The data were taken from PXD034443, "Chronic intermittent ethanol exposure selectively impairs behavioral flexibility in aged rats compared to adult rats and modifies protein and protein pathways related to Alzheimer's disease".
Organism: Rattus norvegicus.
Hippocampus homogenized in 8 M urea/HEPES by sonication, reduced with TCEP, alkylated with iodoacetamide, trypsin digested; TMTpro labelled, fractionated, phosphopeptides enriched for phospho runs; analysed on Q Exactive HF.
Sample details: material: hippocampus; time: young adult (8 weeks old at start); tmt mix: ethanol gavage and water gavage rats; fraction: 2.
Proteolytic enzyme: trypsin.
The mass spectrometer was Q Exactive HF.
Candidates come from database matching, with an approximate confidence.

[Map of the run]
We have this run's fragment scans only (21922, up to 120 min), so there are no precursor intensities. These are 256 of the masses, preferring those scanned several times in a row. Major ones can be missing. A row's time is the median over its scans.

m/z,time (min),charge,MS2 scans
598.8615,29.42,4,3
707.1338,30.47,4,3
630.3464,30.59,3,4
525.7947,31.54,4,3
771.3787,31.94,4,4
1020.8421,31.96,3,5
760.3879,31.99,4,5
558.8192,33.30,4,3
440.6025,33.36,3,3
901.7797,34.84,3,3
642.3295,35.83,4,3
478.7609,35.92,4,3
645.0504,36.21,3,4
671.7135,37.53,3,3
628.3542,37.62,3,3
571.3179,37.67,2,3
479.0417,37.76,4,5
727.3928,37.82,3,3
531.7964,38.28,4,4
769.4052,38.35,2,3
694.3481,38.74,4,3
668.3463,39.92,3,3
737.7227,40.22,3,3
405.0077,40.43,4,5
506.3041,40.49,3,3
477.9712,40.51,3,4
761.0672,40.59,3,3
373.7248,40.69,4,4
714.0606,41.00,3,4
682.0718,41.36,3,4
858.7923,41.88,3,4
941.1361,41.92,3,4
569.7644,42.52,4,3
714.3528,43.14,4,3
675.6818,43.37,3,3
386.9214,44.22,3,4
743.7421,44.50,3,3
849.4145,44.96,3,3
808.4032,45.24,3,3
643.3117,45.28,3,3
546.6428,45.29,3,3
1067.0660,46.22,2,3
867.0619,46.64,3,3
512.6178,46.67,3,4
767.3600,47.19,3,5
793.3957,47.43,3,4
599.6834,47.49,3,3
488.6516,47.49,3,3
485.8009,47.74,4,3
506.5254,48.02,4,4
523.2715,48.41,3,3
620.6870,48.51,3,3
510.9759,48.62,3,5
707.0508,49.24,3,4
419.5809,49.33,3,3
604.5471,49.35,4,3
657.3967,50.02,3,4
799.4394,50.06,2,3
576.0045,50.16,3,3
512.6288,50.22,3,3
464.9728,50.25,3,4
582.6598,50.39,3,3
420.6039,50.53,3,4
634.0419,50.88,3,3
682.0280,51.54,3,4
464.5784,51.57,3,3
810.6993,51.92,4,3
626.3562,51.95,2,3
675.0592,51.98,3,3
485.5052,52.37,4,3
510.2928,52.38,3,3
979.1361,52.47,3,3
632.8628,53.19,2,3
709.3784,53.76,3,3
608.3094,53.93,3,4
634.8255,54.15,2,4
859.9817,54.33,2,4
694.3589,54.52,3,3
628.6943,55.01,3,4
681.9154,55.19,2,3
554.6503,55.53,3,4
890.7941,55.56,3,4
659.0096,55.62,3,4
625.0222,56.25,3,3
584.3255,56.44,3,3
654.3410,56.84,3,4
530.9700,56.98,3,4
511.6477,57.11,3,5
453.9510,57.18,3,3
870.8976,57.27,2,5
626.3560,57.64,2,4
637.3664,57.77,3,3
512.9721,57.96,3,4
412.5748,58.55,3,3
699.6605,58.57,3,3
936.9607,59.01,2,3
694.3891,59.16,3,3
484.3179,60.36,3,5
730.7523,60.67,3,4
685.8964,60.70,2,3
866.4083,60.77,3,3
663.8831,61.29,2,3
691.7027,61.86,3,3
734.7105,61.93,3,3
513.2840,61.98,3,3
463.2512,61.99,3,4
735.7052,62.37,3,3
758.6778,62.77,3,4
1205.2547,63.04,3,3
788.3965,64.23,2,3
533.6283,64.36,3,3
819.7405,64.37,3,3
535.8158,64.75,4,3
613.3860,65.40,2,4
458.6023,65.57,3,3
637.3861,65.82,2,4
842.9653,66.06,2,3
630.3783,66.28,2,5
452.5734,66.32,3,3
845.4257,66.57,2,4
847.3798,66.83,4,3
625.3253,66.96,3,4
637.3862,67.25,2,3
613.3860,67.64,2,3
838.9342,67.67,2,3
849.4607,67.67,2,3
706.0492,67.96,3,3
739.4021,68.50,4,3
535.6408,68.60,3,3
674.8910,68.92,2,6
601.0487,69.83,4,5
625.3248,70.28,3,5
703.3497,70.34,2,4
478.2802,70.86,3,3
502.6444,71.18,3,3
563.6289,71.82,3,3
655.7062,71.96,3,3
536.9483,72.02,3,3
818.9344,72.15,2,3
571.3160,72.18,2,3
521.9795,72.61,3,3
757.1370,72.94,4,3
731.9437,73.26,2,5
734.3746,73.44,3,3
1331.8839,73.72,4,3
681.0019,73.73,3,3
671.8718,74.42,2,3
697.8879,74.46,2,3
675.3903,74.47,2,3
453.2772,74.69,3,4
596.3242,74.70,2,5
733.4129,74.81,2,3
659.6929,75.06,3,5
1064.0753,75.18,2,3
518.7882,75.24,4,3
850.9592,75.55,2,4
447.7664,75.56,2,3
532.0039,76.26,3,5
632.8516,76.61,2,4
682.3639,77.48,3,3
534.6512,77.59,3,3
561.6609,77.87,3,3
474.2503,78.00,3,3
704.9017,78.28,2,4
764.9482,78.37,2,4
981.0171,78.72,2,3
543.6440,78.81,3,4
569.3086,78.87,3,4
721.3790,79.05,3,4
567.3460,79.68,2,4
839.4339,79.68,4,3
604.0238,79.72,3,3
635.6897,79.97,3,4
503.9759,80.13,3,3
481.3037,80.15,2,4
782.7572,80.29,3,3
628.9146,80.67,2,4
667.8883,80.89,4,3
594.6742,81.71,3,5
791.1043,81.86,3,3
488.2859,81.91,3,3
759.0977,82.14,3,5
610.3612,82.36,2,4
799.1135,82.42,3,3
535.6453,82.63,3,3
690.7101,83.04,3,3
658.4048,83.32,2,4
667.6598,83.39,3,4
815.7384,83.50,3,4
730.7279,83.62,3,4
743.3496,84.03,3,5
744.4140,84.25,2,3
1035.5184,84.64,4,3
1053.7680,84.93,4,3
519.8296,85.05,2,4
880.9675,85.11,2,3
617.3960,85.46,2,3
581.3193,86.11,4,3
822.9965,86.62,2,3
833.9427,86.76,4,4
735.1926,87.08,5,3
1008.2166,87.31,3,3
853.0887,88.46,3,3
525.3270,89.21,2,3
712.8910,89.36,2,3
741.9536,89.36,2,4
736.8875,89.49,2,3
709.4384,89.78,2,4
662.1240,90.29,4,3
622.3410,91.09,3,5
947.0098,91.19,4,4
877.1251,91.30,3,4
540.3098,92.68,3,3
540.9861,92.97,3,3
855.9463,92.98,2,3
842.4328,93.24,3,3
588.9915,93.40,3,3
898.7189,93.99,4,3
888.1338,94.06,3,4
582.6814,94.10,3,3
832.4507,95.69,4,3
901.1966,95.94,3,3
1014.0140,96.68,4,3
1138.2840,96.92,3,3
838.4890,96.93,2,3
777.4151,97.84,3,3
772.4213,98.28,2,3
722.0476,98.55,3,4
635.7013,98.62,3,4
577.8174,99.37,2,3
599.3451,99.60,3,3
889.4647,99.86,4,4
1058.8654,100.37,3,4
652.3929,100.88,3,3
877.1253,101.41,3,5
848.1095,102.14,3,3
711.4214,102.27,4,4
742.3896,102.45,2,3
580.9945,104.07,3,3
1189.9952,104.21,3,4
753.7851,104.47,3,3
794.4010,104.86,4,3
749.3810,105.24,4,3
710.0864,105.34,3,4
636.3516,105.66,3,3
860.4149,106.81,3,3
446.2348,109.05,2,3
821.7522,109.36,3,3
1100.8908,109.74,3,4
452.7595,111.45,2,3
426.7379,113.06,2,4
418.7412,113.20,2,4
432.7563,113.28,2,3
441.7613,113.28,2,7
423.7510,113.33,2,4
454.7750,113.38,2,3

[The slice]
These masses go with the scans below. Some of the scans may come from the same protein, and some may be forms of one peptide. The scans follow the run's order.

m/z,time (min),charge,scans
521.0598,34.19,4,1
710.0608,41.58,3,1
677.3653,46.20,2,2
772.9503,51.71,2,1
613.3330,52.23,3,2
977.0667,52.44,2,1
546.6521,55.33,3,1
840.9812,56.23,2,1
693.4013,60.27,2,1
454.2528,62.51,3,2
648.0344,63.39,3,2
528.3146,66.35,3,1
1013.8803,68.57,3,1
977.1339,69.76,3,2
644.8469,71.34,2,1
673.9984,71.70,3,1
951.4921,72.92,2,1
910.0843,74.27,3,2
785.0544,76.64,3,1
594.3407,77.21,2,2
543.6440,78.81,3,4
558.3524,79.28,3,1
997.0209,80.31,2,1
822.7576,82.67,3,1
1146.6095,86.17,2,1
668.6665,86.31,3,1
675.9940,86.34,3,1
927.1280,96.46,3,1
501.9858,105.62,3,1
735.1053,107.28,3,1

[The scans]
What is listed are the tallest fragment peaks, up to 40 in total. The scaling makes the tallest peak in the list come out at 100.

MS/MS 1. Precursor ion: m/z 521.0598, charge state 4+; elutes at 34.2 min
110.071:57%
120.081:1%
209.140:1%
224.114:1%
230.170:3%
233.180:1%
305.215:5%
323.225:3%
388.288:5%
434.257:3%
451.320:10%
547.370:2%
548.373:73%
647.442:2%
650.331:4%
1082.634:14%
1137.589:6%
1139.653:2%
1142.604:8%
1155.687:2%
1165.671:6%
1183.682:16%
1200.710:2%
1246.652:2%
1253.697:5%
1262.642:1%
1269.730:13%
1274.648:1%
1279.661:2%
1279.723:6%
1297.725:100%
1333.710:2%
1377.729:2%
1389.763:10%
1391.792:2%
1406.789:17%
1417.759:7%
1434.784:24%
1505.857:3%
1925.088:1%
Best candidate: [TMTpro]-ETDK[TMTpro]TNHVPK[TMTpro]
Estimated confidence: 0.99
Competing matches: n/a
Source protein: Liprin-alpha-3 (Ppfia3, Q91Z79)
Peak annotations: imm(H) (110.071), intact tag (305.215), b1+ (434.257), y1+ (451.320), y2+ (548.373), y3+ (647.442), b3+ (650.331), b4+ (1082.634), a5+ (1155.687), b5-H2O+ (1165.671), b5+ (1183.682), a6+ (1269.730), b6-H2O+ (1279.723), b6+ (1297.725), a7+ (1406.789), b7-NH3+ (1417.759), b7+ (1434.784)

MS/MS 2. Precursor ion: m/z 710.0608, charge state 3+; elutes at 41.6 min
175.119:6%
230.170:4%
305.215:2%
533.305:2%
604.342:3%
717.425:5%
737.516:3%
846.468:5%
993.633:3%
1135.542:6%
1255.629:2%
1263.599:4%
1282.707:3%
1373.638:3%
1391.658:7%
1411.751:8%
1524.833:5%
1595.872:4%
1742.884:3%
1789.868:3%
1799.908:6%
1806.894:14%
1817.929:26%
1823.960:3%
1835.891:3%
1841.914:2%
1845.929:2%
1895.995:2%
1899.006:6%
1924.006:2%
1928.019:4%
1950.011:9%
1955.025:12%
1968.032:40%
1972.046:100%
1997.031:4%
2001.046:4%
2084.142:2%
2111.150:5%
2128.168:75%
Best candidate: [TMTpro]-K[TMTpro]QQC[Carbamidomethyl]EELATGTVR
Estimated confidence: 0.99
Competing matches: n/a
Source protein: Sorting nexin-4 (Snx4, A0A8I6AAD8)
Peak annotations: y1+ (175.119), intact tag (305.215), y5+ (533.305), y6+ (604.342), y7+ (717.425), b1+ (737.516), y8+ (846.468), b3+ (993.633), y10+ (1135.542), y11+ (1263.599), b5+ (1282.707), y12-H2O+ (1373.638), y12+ (1391.658), b6+ (1411.751), b7+ (1524.833), b8+ (1595.872), precursor+ (2128.168)

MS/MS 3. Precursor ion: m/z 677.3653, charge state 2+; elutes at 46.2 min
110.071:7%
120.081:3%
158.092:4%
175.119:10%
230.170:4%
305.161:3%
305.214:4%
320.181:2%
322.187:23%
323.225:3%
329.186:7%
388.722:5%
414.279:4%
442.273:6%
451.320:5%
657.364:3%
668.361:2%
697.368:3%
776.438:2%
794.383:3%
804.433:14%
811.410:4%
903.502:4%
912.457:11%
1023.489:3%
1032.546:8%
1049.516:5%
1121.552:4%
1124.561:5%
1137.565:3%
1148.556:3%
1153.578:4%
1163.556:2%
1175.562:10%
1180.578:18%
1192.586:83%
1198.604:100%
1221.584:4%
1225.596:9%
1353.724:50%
Best candidate: [TMTpro]-HTNFVEFR
Estimated confidence: 0.99
Competing matches: n/a
Source protein: AP-2 complex subunit sigma (Ap2s1, P62744)
Peak annotations: imm(H) (110.071), imm(F) (120.081), y1-NH3+ (158.092), y1+ (175.119), y2-NH3+ (305.161), intact tag (305.214), y2+ (322.187), a1+ (414.279), b1+ (442.273), b3+ (657.364), precursor-H2O++ (668.361), y5+ (697.368), a4+ (776.438), y6-NH3+ (794.383), b4+ (804.433), y6+ (811.410), b5+ (903.502), y7+ (912.457), b6+ (1032.546), precursor+ (1353.724)

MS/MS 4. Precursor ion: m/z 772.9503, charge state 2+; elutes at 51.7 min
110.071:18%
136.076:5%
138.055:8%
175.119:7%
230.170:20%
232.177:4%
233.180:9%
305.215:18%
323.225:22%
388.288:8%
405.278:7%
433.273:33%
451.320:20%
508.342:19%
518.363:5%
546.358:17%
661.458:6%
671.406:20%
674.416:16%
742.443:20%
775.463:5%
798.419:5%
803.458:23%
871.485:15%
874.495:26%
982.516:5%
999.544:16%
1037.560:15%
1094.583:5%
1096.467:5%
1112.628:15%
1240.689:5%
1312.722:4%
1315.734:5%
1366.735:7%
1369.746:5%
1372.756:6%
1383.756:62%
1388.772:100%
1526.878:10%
Best candidate: [TMTpro]-QIQEAYGK[TMTpro]
Estimated confidence: 0.99
Competing matches: n/a
Source protein: Inhibitor of growth protein (Ing4, A0A8J8YN55)
Peak annotations: imm(Y) (136.076), intact tag (305.215), a1+ (405.278), b1+ (433.273), y1+ (451.320), y2+ (508.342), a2+ (518.363), b2+ (546.358), y3+ (671.406), b3+ (674.416), y4+ (742.443), a4+ (775.463), b4+ (803.458), y5+ (871.485), b5+ (874.495), y6-NH3+ (982.516), y6+ (999.544), b6+ (1037.560), b7+ (1094.583), y7+ (1112.628)

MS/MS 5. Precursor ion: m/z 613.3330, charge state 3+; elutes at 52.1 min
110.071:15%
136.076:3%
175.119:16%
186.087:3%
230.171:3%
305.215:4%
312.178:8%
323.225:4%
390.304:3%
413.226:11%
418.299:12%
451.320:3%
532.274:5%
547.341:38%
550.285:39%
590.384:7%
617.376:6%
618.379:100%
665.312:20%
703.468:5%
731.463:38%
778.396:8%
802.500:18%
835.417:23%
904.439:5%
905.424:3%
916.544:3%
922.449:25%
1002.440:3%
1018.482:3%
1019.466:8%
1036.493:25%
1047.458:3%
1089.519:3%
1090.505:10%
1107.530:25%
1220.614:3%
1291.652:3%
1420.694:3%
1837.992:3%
Best candidate: [TMTpro]-LEAIANSGLDHTHR
Estimated confidence: 0.99
Competing matches: n/a
Source protein: Choline transporter-like protein 1 (Slc44a1, Q8VII6)
Peak annotations: imm(H) (110.071), y1+ (175.119), AN internal (186.087), intact tag (305.215), y2+ (312.178), a1+ (390.304), y3+ (413.226), b1+ (418.299), y4-H2O+ (532.274), b2+ (547.341), y4+ (550.285), a3+ (590.384), b3+ (618.379), y5+ (665.312), a4+ (703.468), b4+ (731.463), y6+ (778.396), b5+ (802.500), y7+ (835.417), y8-H2O+ (904.439), y8-NH3+ (905.424), b6+ (916.544), y8+ (922.449), y9-H2O+ (1018.482), y9-NH3+ (1019.466), y9+ (1036.493), y10-H2O+ (1089.519), y10-NH3+ (1090.505), y10+ (1107.530), y11+ (1220.614), y12+ (1291.652), y13+ (1420.694), precursor+ (1837.992)

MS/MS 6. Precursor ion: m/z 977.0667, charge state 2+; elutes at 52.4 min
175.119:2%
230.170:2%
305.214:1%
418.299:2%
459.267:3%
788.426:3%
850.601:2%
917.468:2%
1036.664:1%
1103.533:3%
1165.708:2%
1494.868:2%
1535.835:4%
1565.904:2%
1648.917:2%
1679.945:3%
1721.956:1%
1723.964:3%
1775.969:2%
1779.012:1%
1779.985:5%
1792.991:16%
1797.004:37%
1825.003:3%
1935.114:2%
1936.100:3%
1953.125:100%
Best candidate: [TMTpro]-IK[TMTpro]GEELSEANVR
Estimated confidence: 0.99
Competing matches: n/a
Source protein: Dynactin subunit 1 (Dctn1, P28023)
Peak annotations: y1+ (175.119), intact tag (305.214), b1+ (418.299), y4+ (459.267), y7+ (788.426), b2+ (850.601), y8+ (917.468), b4+ (1036.664), y10+ (1103.533), b5+ (1165.708), b8+ (1494.868), y11+ (1535.835), b9+ (1565.904), b10+ (1679.945), b11+ (1779.012), precursor+ (1953.125)

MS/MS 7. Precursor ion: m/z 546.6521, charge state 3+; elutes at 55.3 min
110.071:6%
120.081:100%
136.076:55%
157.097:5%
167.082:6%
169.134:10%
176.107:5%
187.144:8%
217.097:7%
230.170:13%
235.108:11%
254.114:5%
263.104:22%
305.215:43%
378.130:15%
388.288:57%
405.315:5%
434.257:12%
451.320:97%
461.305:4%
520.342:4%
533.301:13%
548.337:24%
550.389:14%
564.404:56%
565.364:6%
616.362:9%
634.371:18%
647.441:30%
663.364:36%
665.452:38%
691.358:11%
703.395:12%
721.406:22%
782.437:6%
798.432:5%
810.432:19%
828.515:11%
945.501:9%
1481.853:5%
Best candidate: FDDK[TMTpro]YTLK[TMTpro]
Estimated confidence: 0.99
Competing matches: n/a
Source protein: Signal peptidase complex subunit 2 (Spcs2, D3ZD11)
Peak annotations: imm(F) (120.081), imm(Y) (136.076), a2+ (235.108), b2+ (263.104), intact tag (305.215), b3+ (378.130), y1+ (451.320), DK[TMTpro]-CO internal (520.342), DK[TMTpro] internal (548.337), y2+ (564.404), y3-H2O+ (647.441), DDK[TMTpro] internal (663.364), y3+ (665.452), a4+ (782.437), b4+ (810.432), y4+ (828.515)

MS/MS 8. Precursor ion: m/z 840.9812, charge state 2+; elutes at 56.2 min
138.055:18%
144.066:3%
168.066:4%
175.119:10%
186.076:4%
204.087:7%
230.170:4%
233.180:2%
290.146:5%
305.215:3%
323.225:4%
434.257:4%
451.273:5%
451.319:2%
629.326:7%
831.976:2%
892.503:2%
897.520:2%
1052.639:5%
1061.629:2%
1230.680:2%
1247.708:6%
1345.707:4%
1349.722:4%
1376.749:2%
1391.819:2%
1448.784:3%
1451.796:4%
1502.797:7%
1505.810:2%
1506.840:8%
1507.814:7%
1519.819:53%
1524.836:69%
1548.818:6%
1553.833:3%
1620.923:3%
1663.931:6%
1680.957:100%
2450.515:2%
Best candidate: [TMTpro]-EWK[TMTpro]PLEDR
Estimated confidence: 0.90
Competing matches: n/a
Source protein: Choline transporter-like protein 1 (Slc44a1, Q8VII6)
Peak annotations: y1+ (175.119), y2+ (290.146), intact tag (305.215), b1+ (434.257), y5+ (629.326), precursor-H2O++ (831.976), b3+ (1052.639), y6+ (1061.629), y7-NH3+ (1230.680), y7+ (1247.708), b6+ (1391.819), b7+ (1506.840), precursor+ (1680.957)

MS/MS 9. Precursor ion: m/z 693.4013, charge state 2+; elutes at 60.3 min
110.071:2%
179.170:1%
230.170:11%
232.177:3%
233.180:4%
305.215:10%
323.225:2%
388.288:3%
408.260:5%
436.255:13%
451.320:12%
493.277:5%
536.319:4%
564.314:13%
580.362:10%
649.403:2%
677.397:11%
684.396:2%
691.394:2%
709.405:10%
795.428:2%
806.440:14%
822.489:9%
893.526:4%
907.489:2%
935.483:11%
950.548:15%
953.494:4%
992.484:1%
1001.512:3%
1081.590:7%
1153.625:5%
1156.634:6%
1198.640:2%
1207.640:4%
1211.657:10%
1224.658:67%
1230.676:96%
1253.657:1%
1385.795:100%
Best candidate: [TMTpro]-MGALEEK[TMTpro]
Estimated confidence: 0.99
Competing matches: n/a
Source protein: Liprin-alpha-3 (Ppfia3, Q91Z79)
Peak annotations: intact tag (305.215), a1+ (408.260), b1+ (436.255), y1+ (451.320), b2+ (493.277), a3+ (536.319), b3+ (564.314), y2+ (580.362), a4+ (649.403), b4+ (677.397), precursor-H2O++ (684.396), y3-H2O+ (691.394), y3+ (709.405), b5+ (806.440), y4+ (822.489), y5+ (893.526), a6+ (907.489), b6+ (935.483), y6+ (950.548), precursor+ (1385.795)

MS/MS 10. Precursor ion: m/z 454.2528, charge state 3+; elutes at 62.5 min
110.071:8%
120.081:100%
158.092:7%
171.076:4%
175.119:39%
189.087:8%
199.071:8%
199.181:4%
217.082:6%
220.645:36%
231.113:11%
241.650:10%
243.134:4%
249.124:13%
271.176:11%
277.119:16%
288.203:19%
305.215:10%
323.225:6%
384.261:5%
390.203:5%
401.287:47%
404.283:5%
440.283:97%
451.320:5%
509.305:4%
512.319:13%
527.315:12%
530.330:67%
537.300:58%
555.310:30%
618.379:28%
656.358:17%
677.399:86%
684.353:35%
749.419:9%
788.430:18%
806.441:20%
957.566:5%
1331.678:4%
Best candidate: [TMTpro]-YSEFELLR
Estimated confidence: 0.99
Competing matches: n/a
Source protein: Sorting nexin-4 (Snx4, A0A8I6AAD8)
Peak annotations: imm(F) (120.081), y1-NH3+ (158.092), y1+ (175.119), SE-CO internal (189.087), SE-H2O internal (199.071), SE internal (217.082), EL internal (243.134), EF-CO internal (249.124), y2-NH3+ (271.176), EF internal (277.119), y2+ (288.203), intact tag (305.215), y3-NH3+ (384.261), FEL internal (390.203), y3+ (401.287), a1+ (440.283), y4-H2O+ (512.319), a2+ (527.315), y4+ (530.330), b2-H2O+ (537.300), b2+ (555.310), a3+ (656.358), y5+ (677.399), b3+ (684.353), y6-H2O+ (788.430), y6+ (806.441)

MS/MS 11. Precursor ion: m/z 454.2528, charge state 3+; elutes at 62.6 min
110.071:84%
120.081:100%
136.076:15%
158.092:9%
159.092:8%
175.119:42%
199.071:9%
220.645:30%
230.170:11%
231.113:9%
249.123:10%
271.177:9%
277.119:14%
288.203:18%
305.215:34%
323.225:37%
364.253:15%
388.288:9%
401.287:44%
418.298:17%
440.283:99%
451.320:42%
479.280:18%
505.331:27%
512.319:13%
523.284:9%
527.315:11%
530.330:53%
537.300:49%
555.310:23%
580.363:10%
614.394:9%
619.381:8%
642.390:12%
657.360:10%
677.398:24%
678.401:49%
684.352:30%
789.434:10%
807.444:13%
The same precursor as scan 10 and at about the same time. The peaks in common include that scan's b2+, b3+, y1+, y2+, y3+, y4+ and y5+.
Best candidate: [TMTpro]-YSEFELLR
Estimated confidence: 0.99
Competing matches: n/a
Source protein: Sorting nexin-4 (Snx4, A0A8I6AAD8)
Peak annotations: imm(F) (120.081), imm(Y) (136.076), y1-NH3+ (158.092), y1+ (175.119), EF-CO internal (249.123), y2-NH3+ (271.177), EF internal (277.119), y2+ (288.203), intact tag (305.215), y3+ (401.287), a1+ (440.283), y4-H2O+ (512.319), a2+ (527.315), y4+ (530.330), b2-H2O+ (537.300), b2+ (555.310), y5+ (677.398), b3+ (684.352)

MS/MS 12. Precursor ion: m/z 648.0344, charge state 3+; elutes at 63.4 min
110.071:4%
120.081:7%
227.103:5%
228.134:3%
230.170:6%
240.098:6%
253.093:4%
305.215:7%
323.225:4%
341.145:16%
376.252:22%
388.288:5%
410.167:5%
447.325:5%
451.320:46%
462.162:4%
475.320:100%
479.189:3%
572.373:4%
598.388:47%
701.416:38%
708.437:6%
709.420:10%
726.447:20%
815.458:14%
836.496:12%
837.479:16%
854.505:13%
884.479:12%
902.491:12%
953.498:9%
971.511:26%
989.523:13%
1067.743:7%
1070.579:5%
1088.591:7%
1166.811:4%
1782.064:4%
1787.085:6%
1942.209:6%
Best candidate: [TMTpro]-AVPENSSVQQFK[TMTpro]
Estimated confidence: 0.99
Competing matches: n/a
Source protein: Ubiquilin-1 (Ubqln1, Q9JJP9)
Peak annotations: imm(F) (120.081), PE internal (227.103), VQ internal (228.134), intact tag (305.215), PEN internal (341.145), b1+ (376.252), a2+ (447.325), y1+ (451.320), b2+ (475.320), b3+ (572.373), y2+ (598.388), b4+ (701.416), y3-H2O+ (708.437), y3-NH3+ (709.420), y3+ (726.447), b5+ (815.458), y4-H2O+ (836.496), y4-NH3+ (837.479), y4+ (854.505), b6-H2O+ (884.479), b6+ (902.491), b7-H2O+ (971.511), b7+ (989.523), b8-H2O+ (1070.579), b8+ (1088.591)

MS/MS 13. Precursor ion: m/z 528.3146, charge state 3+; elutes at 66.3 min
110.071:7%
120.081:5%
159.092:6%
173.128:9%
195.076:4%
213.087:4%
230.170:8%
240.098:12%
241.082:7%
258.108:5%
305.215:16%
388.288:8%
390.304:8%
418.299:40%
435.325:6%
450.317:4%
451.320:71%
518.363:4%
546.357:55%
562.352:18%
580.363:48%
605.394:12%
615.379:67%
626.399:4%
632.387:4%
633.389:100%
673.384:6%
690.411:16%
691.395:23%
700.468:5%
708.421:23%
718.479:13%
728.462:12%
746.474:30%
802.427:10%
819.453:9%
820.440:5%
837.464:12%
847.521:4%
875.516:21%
Best candidate: [TMTpro]-LQSLEQEK[TMTpro]
Estimated confidence: 0.99
Competing matches: n/a
Source protein: Neurabin-2 (Ppp1r9b, O35274)
Peak annotations: EQ-H2O internal (240.098), EQ internal (258.108), intact tag (305.215), a1+ (390.304), b1+ (418.299), y1+ (451.320), a2+ (518.363), b2+ (546.357), y2-H2O+ (562.352), y2+ (580.363), a3+ (605.394), b3-H2O+ (615.379), b3+ (633.389), y3-H2O+ (690.411), y3-NH3+ (691.395), y3+ (708.421), a4+ (718.479), b4-H2O+ (728.462), b4+ (746.474), y4-H2O+ (819.453), y4-NH3+ (820.440), y4+ (837.464), a5+ (847.521), b5+ (875.516)

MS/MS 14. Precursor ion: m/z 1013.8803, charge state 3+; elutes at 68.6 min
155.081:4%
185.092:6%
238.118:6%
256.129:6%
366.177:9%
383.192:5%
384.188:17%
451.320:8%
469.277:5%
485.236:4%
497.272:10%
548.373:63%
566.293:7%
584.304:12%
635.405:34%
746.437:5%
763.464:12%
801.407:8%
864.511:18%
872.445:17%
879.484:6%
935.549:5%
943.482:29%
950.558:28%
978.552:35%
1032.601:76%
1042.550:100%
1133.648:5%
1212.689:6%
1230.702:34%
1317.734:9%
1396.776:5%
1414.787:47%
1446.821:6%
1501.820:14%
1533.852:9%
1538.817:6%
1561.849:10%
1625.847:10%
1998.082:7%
Best candidate: no confident match

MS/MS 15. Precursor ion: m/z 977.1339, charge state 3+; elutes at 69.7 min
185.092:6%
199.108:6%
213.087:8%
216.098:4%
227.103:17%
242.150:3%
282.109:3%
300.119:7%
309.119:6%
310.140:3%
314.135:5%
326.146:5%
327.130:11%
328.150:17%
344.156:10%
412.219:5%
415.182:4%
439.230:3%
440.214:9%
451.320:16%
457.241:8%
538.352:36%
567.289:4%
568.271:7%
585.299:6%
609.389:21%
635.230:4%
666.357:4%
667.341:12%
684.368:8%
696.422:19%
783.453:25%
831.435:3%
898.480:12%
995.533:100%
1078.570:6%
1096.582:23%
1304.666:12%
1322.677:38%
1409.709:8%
Best candidate: QSQIQVFEDGADTTSPETPDSSASK[TMTpro]
Estimated confidence: 0.99
Competing matches: n/a
Source protein: Dynactin subunit 1 (Dctn1, P28023)
Peak annotations: SP internal (185.092), TP internal (199.108), PD internal (213.087), b2+ (216.098), PE internal (227.103), QI internal (242.150), PDS-H2O internal (282.109), PDS internal (300.119), PET-H2O internal (310.140), SPE internal (314.135), b3-H2O+ (326.146), b3-NH3+ (327.130), PET internal (328.150), b3+ (344.156), TSPE internal (415.182), b4-H2O+ (439.230), b4-NH3+ (440.214), y1+ (451.320), b4+ (457.241), y2+ (538.352), b5-H2O+ (567.289), b5-NH3+ (568.271), b5+ (585.299), y3+ (609.389), b6-H2O+ (666.357), b6-NH3+ (667.341), b6+ (684.368), y4+ (696.422), y5+ (783.453), b7+ (831.435), y6+ (898.480), y7+ (995.533), y8-H2O+ (1078.570), y8+ (1096.582), y10-H2O+ (1304.666), y10+ (1322.677), y11+ (1409.709)

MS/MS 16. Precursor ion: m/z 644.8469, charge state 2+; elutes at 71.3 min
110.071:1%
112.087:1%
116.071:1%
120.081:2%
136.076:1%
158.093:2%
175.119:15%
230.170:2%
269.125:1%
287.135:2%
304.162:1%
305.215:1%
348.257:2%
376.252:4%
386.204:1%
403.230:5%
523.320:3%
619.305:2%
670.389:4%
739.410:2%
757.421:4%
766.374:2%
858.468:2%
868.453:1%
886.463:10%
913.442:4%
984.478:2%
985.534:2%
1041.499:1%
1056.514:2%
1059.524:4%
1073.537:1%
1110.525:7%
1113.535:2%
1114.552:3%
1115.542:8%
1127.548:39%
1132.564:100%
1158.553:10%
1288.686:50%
Best candidate: [TMTpro]-AFFSEVER
Estimated confidence: 0.99
Competing matches: n/a
Source protein: Proliferation-associated protein 2G4 (Pa2g4, Q6AYD3)
Peak annotations: imm(R-NH3) (112.087), imm(F) (120.081), y1-NH3+ (158.093), y1+ (175.119), y2-NH3+ (287.135), y2+ (304.162), intact tag (305.215), a1+ (348.257), b1+ (376.252), y3-NH3+ (386.204), y3+ (403.230), b2+ (523.320), y5+ (619.305), b3+ (670.389), b4-H2O+ (739.410), b4+ (757.421), y6+ (766.374), a5+ (858.468), b5-H2O+ (868.453), b5+ (886.463), y7+ (913.442), b6+ (985.534), precursor+ (1288.686)

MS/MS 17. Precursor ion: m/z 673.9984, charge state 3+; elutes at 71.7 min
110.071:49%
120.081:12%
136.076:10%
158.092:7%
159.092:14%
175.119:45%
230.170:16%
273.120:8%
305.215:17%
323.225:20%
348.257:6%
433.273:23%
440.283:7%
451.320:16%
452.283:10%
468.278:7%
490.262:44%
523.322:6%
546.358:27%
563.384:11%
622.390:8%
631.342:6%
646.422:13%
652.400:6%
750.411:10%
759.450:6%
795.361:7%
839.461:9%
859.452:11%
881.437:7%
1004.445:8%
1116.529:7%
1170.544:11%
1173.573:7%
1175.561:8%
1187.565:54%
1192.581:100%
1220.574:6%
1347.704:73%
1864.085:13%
Best candidate: [TMTpro]-FTQSALDC[Carbamidomethyl]M[Oxidation]SVEVGR
Estimated confidence: 0.60
Competing matches: n/a
Source protein: Dynactin subunit 1 (Dctn1, P28023), if the peptide is right
Peak annotations: imm(F) (120.081), y1-NH3+ (158.092), y1+ (175.119), intact tag (305.215), b1+ (452.283), b4-H2O+ (750.411), b5+ (839.461), y9-CH4SO+ (1004.445)

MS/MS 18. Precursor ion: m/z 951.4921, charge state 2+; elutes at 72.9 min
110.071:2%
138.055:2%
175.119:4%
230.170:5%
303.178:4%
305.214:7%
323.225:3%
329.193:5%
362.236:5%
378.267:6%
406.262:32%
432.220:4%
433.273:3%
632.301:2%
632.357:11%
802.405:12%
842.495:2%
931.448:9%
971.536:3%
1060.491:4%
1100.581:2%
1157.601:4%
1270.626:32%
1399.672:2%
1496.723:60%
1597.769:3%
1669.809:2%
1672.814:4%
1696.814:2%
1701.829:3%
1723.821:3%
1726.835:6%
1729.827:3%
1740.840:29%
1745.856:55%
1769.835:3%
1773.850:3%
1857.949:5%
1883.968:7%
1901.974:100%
Best candidate: [TMTpro]-TPEPLEEGLAEEAGR
Estimated confidence: 0.99
Competing matches: n/a
Source protein: Capping protein regulator and myosin 1 linker 1 (Carmil1, A0A8I6A2B1)
Peak annotations: y1+ (175.119), y3+ (303.178), intact tag (305.214), a1+ (378.267), b1+ (406.262), y4+ (432.220), y6+ (632.301), b3+ (632.357), y8+ (802.405), b5+ (842.495), y9+ (931.448), b6+ (971.536), y10+ (1060.491), b7+ (1100.581), b8+ (1157.601), y12+ (1270.626), y13+ (1399.672), y14+ (1496.723), precursor+ (1901.974)

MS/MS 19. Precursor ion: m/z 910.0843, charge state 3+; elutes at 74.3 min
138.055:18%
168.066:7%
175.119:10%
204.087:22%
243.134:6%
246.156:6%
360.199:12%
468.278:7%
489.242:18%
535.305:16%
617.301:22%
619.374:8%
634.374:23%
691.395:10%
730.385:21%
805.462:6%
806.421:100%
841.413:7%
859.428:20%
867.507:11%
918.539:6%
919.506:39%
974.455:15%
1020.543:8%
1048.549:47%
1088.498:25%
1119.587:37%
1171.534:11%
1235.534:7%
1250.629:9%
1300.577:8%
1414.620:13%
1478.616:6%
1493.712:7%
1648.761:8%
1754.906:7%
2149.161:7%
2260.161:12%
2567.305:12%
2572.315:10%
Best candidate: [TMTpro]-ETVGDLEAMNEM[Oxidation]NDELQENAR
Estimated confidence: 0.99
Competing matches: n/a
Source protein: Dynactin subunit 1 (Dctn1, P28023)
Peak annotations: y1+ (175.119), LE internal (243.134), y2+ (246.156), y3+ (360.199), y4+ (489.242), b2+ (535.305), y5+ (617.301), b3+ (634.374), b4+ (691.395), y6+ (730.385), b5+ (806.421), y7-H2O+ (841.413), y7+ (859.428), b6+ (919.506), y8+ (974.455), b7+ (1048.549), y9+ (1088.498), b8+ (1119.587), y10-CH4SO+ (1171.534), y10+ (1235.534), b9+ (1250.629), y11-CH4SO+ (1300.577), y12-CH4SO+ (1414.620), y12+ (1478.616), b11+ (1493.712)

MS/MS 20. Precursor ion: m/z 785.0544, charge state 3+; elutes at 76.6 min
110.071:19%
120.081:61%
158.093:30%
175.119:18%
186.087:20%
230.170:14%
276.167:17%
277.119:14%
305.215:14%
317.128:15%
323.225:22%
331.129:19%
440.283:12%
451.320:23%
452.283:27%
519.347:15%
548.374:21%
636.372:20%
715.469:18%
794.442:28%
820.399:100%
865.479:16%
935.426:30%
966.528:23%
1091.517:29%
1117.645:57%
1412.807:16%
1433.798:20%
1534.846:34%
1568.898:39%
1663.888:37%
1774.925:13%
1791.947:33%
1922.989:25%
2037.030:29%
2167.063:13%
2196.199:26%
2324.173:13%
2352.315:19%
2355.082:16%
Best candidate: [TMTpro]-NAMNMQETYTAYLIETR
Estimated confidence: 0.85
Competing matches: n/a
Source protein: Sorting nexin-4 (Snx4, A0A8I6AAD8)
Peak annotations: y1-NH3+ (158.093), y1+ (175.119), y2+ (276.167), intact tag (305.215), y6+ (794.442), y7+ (865.479), y8+ (966.528)

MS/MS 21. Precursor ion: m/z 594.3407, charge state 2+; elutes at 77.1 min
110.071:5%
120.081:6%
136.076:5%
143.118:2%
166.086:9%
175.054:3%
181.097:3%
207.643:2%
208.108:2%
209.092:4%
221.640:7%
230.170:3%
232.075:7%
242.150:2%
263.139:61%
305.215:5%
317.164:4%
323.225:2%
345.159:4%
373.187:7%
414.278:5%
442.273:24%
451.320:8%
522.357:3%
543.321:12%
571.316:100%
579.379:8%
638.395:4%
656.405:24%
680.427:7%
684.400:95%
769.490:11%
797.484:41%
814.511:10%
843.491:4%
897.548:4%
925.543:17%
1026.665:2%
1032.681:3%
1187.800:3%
Best candidate: [TMTpro]-HELLQPF
Estimated confidence: 0.98
Competing matches: n/a
Source protein: Proliferation-associated protein 2G4 (Pa2g4, Q6AYD3)
Peak annotations: imm(H) (110.071), imm(F) (120.081), y1+ (166.086), LQ internal (242.150), y2+ (263.139), intact tag (305.215), y3-H2O+ (373.187), a1+ (414.278), b1+ (442.273), a2+ (543.321), b2+ (571.316), a3+ (656.405), b3+ (684.400), a4+ (769.490), b4+ (797.484), a5+ (897.548), b5+ (925.543)

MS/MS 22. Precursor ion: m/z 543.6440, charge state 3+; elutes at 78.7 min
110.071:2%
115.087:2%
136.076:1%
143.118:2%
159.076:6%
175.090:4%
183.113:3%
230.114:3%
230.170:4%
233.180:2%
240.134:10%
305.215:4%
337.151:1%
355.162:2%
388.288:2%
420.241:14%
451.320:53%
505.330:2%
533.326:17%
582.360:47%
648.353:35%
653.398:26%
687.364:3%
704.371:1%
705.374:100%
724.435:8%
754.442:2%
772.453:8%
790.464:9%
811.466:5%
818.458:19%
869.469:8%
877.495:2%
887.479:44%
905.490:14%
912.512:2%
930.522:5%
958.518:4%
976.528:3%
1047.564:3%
Best candidate: [TMTpro]-DIDGLSAAMK[TMTpro]
Estimated confidence: 0.99
Competing matches: n/a
Source protein: Mitochondrial potassium channel (Ccdc51, Q5PPN7)
Peak annotations: SA internal (159.076), SAA internal (230.114), intact tag (305.215), b1+ (420.241), y1+ (451.320), a2+ (505.330), b2+ (533.326), y2+ (582.360), b3+ (648.353), y3+ (653.398), b4-H2O+ (687.364), b4+ (705.374), y4+ (724.435), a5+ (790.464), y5+ (811.466), b5+ (818.458), a6+ (877.495), b6-H2O+ (887.479), b6+ (905.490), b7-H2O+ (958.518), b7+ (976.528), b8+ (1047.564)

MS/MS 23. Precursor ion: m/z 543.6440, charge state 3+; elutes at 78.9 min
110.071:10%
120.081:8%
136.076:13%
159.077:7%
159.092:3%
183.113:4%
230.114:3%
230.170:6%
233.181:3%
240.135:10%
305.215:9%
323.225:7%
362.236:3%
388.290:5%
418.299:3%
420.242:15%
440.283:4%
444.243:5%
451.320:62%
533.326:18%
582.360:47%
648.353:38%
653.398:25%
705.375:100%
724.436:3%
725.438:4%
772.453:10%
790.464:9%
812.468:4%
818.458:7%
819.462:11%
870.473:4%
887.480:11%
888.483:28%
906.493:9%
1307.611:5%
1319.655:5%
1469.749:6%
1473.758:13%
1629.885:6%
Same precursor as scan 22 and at about the same time. Shared peaks include that scan's b2+, b3+, b4+, b5+, y1+, y2+, y3+ and y4+.
Best candidate: [TMTpro]-DIDGLSAAMK[TMTpro]
Estimated confidence: 0.99
Competing matches: n/a
Source protein: Mitochondrial potassium channel (Ccdc51, Q5PPN7)
Peak annotations: SA internal (159.077), SAA internal (230.114), intact tag (305.215), b1+ (420.242), y1+ (451.320), b2+ (533.326), y2+ (582.360), b3+ (648.353), y3+ (653.398), b4+ (705.375), y4+ (724.436), a5+ (790.464), b5+ (818.458), b6-H2O+ (887.480)

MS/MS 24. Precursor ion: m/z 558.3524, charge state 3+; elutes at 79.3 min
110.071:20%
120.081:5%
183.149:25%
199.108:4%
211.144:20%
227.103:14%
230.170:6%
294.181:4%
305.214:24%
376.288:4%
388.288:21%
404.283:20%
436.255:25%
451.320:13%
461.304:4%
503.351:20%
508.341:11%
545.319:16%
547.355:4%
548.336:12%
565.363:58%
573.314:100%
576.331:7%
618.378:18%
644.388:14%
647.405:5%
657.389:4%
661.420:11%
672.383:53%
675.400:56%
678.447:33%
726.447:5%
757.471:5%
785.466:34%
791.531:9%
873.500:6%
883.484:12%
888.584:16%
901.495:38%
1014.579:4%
Best candidate: [TMTpro]-MHVLPLIGGK[TMTpro]
Estimated confidence: 0.99
Competing matches: n/a
Source protein: PH domain leucine-rich repeat protein phosphatase 1 (Phlpp1, Q9WTR8)
Peak annotations: imm(H) (110.071), LP-CO internal (183.149), LP internal (211.144), intact tag (305.214), b1+ (436.255), y1+ (451.320), y2+ (508.341), a2+ (545.319), y3-H2O+ (547.355), y3-NH3+ (548.336), y3+ (565.363), b2+ (573.314), a3+ (644.388), y4-NH3+ (661.420), b3+ (672.383), y4+ (678.447), a4+ (757.471), b4+ (785.466), y5+ (791.531), y6+ (888.584)

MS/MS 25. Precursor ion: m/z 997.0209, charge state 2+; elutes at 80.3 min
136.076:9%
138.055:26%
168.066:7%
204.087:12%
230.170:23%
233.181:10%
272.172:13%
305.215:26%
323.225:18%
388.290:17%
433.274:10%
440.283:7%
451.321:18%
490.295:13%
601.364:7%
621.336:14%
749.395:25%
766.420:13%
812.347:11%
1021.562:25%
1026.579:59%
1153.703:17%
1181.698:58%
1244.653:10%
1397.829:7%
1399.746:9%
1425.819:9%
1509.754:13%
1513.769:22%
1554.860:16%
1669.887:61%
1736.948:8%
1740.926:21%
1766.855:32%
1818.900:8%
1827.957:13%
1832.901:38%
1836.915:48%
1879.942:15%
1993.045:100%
Best candidate: [TMTpro]-GQMQK[TMTpro]PFEDASF
Estimated confidence: 0.99
Competing matches: n/a
Source protein: Peptidyl-prolyl cis-trans isomerase (Pin1, B0BNL2)
Peak annotations: intact tag (305.215), b2+ (490.295), b3+ (621.336), b4+ (749.395), y7+ (812.347), a5+ (1153.703), b5+ (1181.698), y8+ (1244.653), a7+ (1397.829), b7+ (1425.819), b8+ (1554.860), b9+ (1669.887), b10+ (1740.926), b11+ (1827.957), precursor+ (1993.045)

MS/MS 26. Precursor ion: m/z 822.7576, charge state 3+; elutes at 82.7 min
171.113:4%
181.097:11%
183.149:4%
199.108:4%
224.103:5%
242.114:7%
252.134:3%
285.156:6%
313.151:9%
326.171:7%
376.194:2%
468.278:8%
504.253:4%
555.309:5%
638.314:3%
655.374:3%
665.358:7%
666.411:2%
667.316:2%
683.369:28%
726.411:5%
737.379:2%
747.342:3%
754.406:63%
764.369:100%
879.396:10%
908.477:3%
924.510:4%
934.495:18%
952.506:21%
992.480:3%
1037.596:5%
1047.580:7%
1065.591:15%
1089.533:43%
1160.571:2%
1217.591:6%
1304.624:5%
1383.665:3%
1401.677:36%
Best candidate: [TMTpro]-YSQAPTLPSGAPLDPYGAGSGR
Estimated confidence: 0.99
Competing matches: n/a
Source protein: Liprin-alpha-3 (Ppfia3, Q91Z79)
Peak annotations: PT-CO internal (171.113), PT-H2O internal (181.097), PT internal (199.108), PSG-H2O internal (224.103), PSG internal (242.114), PSGA internal (313.151), PLD internal (326.171), y4+ (376.194), b1+ (468.278), y6+ (504.253), b2+ (555.309), a3+ (655.374), b3-H2O+ (665.358), y7+ (667.316), b3+ (683.369), a4+ (726.411), b4-NH3+ (737.379), y8-NH3+ (747.342), b4+ (754.406), y8+ (764.369), y9+ (879.396), a6+ (924.510), b6-H2O+ (934.495), b6+ (952.506), y10+ (992.480), a7+ (1037.596), b7-H2O+ (1047.580), b7+ (1065.591), y11+ (1089.533), y12+ (1160.571), y13+ (1217.591), y14+ (1304.624), y15-H2O+ (1383.665), y15+ (1401.677)

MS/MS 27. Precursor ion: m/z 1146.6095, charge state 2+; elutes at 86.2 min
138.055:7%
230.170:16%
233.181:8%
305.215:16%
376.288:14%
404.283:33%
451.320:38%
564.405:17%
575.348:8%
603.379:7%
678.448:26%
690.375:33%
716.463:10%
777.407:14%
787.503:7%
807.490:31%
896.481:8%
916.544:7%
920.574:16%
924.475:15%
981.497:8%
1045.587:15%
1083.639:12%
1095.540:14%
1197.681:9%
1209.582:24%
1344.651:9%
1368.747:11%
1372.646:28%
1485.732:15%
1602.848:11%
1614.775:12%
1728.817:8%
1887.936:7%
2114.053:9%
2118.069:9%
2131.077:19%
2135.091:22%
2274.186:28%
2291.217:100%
Best candidate: [TMTpro]-VGNDSFGNNYIENLK[TMTpro]
Estimated confidence: 0.99
Competing matches: n/a
Source protein: Ribokinase (Rbks, A6HA35)
Peak annotations: intact tag (305.215), a1+ (376.288), b1+ (404.283), y1+ (451.320), y2+ (564.405), b3+ (575.348), y3+ (678.448), b4+ (690.375), b5+ (777.407), y4+ (807.490), a6+ (896.481), y5+ (920.574), b6+ (924.475), b7+ (981.497), y6+ (1083.639), b8+ (1095.540), y7+ (1197.681), b9+ (1209.582), a10+ (1344.651), y9+ (1368.747), b10+ (1372.646), b11+ (1485.732), y11+ (1602.848), b12+ (1614.775), b13+ (1728.817)

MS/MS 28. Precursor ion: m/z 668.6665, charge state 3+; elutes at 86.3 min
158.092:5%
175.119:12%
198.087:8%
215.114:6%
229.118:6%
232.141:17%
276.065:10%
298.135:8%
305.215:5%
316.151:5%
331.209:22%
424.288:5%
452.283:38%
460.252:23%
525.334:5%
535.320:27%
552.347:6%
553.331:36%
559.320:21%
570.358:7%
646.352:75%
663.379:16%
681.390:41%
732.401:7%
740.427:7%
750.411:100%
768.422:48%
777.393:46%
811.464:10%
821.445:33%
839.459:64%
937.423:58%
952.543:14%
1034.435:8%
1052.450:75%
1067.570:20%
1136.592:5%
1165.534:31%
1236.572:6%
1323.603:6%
Best candidate: [TMTpro]-FTQSALDC[Carbamidomethyl]MSVEVGR
Estimated confidence: 0.99
Competing matches: n/a
Source protein: Dynactin subunit 1 (Dctn1, P28023)
Peak annotations: y1-NH3+ (158.092), y1+ (175.119), y2-NH3+ (215.114), LD internal (229.118), y2+ (232.141), DC[Carbamidomethyl] internal (276.065), intact tag (305.215), SVE internal (316.151), y3+ (331.209), a1+ (424.288), b1+ (452.283), y4+ (460.252), a2+ (525.334), b2-H2O+ (535.320), b2+ (553.331), y5+ (559.320), y6+ (646.352), b3-H2O+ (663.379), b3+ (681.390), a4+ (740.427), b4-H2O+ (750.411), b4+ (768.422), y7+ (777.393), a5+ (811.464), b5-H2O+ (821.445), b5+ (839.459), y8+ (937.423), b6+ (952.543), y9-H2O+ (1034.435), y9+ (1052.450), b7+ (1067.570), y10+ (1165.534), y11+ (1236.572), y12+ (1323.603)

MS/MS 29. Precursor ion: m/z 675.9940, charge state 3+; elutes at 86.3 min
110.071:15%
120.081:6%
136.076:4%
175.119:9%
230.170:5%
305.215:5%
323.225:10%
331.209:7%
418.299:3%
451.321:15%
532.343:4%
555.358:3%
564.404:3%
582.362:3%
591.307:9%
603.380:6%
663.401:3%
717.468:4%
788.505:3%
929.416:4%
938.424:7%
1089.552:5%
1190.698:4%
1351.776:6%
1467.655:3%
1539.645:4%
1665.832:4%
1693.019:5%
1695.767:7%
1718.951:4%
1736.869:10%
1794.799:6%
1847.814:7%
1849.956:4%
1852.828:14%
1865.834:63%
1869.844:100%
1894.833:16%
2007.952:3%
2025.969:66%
Best candidate: [TMTpro]-FTQSALDC[Carbamidomethyl]MSVEVGR, carrying a sodium ion in place of a proton (+21.982 Da) at an undetermined site
Estimated confidence: 0.40
Competing matches: n/a
Source protein: Dynactin subunit 1 (Dctn1, P28023), if the peptide is right
Peak annotations: imm(F) (120.081), y1+ (175.119), intact tag (305.215), y3+ (331.209), b7+ (1089.552), b10+ (1467.655), b12+ (1695.767), precursor+ (2025.969)

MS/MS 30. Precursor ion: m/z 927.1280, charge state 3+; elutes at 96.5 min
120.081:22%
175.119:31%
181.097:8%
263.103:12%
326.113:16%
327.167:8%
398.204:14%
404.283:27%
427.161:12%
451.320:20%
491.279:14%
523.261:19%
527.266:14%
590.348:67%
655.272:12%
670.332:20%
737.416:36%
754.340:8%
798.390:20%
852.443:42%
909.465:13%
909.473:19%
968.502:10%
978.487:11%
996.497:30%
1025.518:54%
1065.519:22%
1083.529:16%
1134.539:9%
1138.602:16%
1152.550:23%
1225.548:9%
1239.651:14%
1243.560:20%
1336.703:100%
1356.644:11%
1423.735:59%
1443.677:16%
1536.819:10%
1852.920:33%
Best candidate: [TMTpro]-DAVFDGSSC[Carbamidomethyl]ISPTIVQQFGYQR
Estimated confidence: 0.99
Competing matches: n/a
Source protein: RAF proto-oncogene serine/threonine-protein kinase (Raf1, P11345)
Peak annotations: imm(F) (120.081), y1+ (175.119), FD internal (263.103), b2+ (491.279), y4+ (523.261), b3+ (590.348), y5+ (670.332), b4+ (737.416), y6+ (798.390), b5+ (852.443), b6+ (909.465), a7+ (968.502), b7-H2O+ (978.487), b7+ (996.497), y8+ (1025.518), b8-H2O+ (1065.519), b8+ (1083.529), y9+ (1138.602), b9-H2O+ (1225.548), y10+ (1239.651), b9+ (1243.560), y11+ (1336.703), b10+ (1356.644), y12+ (1423.735), b11+ (1443.677), y13+ (1536.819), y16-H2O+ (1852.920)

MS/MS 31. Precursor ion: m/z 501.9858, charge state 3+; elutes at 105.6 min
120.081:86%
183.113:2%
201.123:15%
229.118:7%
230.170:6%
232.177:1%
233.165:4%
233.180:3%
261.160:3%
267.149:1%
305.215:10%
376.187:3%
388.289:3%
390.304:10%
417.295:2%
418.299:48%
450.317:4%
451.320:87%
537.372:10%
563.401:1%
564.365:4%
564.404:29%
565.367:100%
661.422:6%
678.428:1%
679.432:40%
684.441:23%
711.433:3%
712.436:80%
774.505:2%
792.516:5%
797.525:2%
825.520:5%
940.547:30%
Best candidate: [TMTpro]-LFFLDLK[TMTpro]
Estimated confidence: 0.99
Competing matches: n/a
Source protein: Long-chain fatty acid transport protein 1 (Slc27a1, P97849)
Peak annotations: imm(F) (120.081), LD-CO internal (201.123), LD internal (229.118), FL-CO internal (233.165), FL internal (261.160), intact tag (305.215), FLD internal (376.187), a1+ (390.304), b1+ (418.299), y1+ (451.320), a2+ (537.372), y2+ (564.404), b2+ (565.367), y3-H2O+ (661.422), y3+ (679.432), a3+ (684.441), b3+ (712.436), y4-H2O+ (774.505), y4+ (792.516), a4+ (797.525), b4+ (825.520), b5+ (940.547)

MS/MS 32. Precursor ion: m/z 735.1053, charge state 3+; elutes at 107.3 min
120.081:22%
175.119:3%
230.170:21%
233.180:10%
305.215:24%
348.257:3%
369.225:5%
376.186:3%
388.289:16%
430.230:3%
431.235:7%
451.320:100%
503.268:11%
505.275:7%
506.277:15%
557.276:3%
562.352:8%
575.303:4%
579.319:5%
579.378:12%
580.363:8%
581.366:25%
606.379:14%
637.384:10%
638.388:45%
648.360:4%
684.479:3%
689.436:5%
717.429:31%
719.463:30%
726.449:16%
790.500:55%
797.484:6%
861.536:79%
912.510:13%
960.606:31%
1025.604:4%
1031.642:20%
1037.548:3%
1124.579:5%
Best candidate: [TMTpro]-TTVLAAVAFLDAFQK[TMTpro]
Estimated confidence: 0.99
Competing matches: n/a
Source protein: MTSS I-BAR domain containing 2 (Mtss2, D4A3S6)
Peak annotations: imm(F) (120.081), intact tag (305.215), FLD internal (376.186), y1+ (451.320), y2-NH3+ (562.352), y2+ (579.378), b3+ (606.379), b4+ (719.463), y3+ (726.449), b5+ (790.500), y4+ (797.484), b6+ (861.536), y5+ (912.510), b7+ (960.606), y6+ (1025.604), b8+ (1031.642)

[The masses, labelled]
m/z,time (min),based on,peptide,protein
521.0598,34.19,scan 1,[TMTpro]-ETDK[TMTpro]TNHVPK[TMTpro],Ppfia3
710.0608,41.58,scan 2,[TMTpro]-K[TMTpro]QQC[Carbamidomethyl]EELATGTVR,Snx4
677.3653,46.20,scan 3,[TMTpro]-HTNFVEFR,Ap2s1
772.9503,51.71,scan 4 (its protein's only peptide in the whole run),[TMTpro]-QIQEAYGK[TMTpro],Ing4 (rests on one peptide)
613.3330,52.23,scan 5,[TMTpro]-LEAIANSGLDHTHR,Slc44a1
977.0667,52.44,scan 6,[TMTpro]-IK[TMTpro]GEELSEANVR,Dctn1
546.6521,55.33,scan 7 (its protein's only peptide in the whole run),FDDK[TMTpro]YTLK[TMTpro],Spcs2 (rests on one peptide)
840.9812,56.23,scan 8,[TMTpro]-EWK[TMTpro]PLEDR,Slc44a1
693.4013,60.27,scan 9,[TMTpro]-MGALEEK[TMTpro],Ppfia3
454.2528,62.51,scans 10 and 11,[TMTpro]-YSEFELLR,Snx4
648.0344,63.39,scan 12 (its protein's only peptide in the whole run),[TMTpro]-AVPENSSVQQFK[TMTpro],Ubqln1 (rests on one peptide)
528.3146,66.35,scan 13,[TMTpro]-LQSLEQEK[TMTpro],Ppp1r9b
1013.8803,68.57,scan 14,unlabelled,-
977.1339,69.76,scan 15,QSQIQVFEDGADTTSPETPDSSASK[TMTpro],Dctn1
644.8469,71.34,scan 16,[TMTpro]-AFFSEVER,Pa2g4
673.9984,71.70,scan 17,[TMTpro]-FTQSALDC[Carbamidomethyl]M[Oxidation]SVEVGR (uncertain),"Dctn1, if the peptide is right"
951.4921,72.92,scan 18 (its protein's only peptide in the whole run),[TMTpro]-TPEPLEEGLAEEAGR,Carmil1 (rests on one peptide)
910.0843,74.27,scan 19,[TMTpro]-ETVGDLEAMNEM[Oxidation]NDELQENAR,Dctn1
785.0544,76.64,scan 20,[TMTpro]-NAMNMQETYTAYLIETR,Snx4
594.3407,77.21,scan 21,[TMTpro]-HELLQPF,Pa2g4
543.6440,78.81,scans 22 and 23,[TMTpro]-DIDGLSAAMK[TMTpro],Ccdc51
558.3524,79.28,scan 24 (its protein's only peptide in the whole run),[TMTpro]-MHVLPLIGGK[TMTpro],Phlpp1 (rests on one peptide)
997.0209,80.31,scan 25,[TMTpro]-GQMQK[TMTpro]PFEDASF,Pin1
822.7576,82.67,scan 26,[TMTpro]-YSQAPTLPSGAPLDPYGAGSGR,Ppfia3
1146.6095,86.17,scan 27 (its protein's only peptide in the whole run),[TMTpro]-VGNDSFGNNYIENLK[TMTpro],Rbks (rests on one peptide)
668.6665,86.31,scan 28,[TMTpro]-FTQSALDC[Carbamidomethyl]MSVEVGR,Dctn1
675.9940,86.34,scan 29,[TMTpro]-FTQSALDC[Carbamidomethyl]MSVEVGR with a sodium ion in place of a proton (+21.982 Da) (unlocalised) (only a guess),"Dctn1, if the peptide is right"
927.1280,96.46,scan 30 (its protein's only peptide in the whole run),[TMTpro]-DAVFDGSSC[Carbamidomethyl]ISPTIVQQFGYQR,Raf1 (rests on one peptide)
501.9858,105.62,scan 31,[TMTpro]-LFFLDLK[TMTpro],Slc27a1
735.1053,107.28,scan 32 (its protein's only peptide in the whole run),[TMTpro]-TTVLAAVAFLDAFQK[TMTpro],Mtss2 (rests on one peptide)

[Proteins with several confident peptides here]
- Scans 1, 9 and 26: 3 peptides of Liprin-alpha-3 (Ppfia3, Q91Z79). These scans cover residues 453-459, 517-538 and 686-695 of its 1192 residues.
- Scans 2, 10, 11 and 20: 3 peptides of Sorting nexin-4 (Snx4, A0A8I6AAD8). These scans cover residues 72-88, 107-114 and 339-351 of its 461 residues.
- Scans 5 and 8: 2 peptides of Choline transporter-like protein 1 (Slc44a1, Q8VII6). These scans cover residues 16-23 and 75-88 of its 656 residues.
- Scans 6, 15, 19 and 28: 4 peptides of Dynactin subunit 1 (Dctn1, P28023). These scans cover residues 91-115, 458-478, 751-765 and 960-971 of its 1280 residues. Scans 17 and 29 may belong here too.
- Scans 16 and 21: 2 peptides of Proliferation-associated protein 2G4 (Pa2g4, Q6AYD3). These scans cover residues 264-271 and 299-305 of its 394 residues.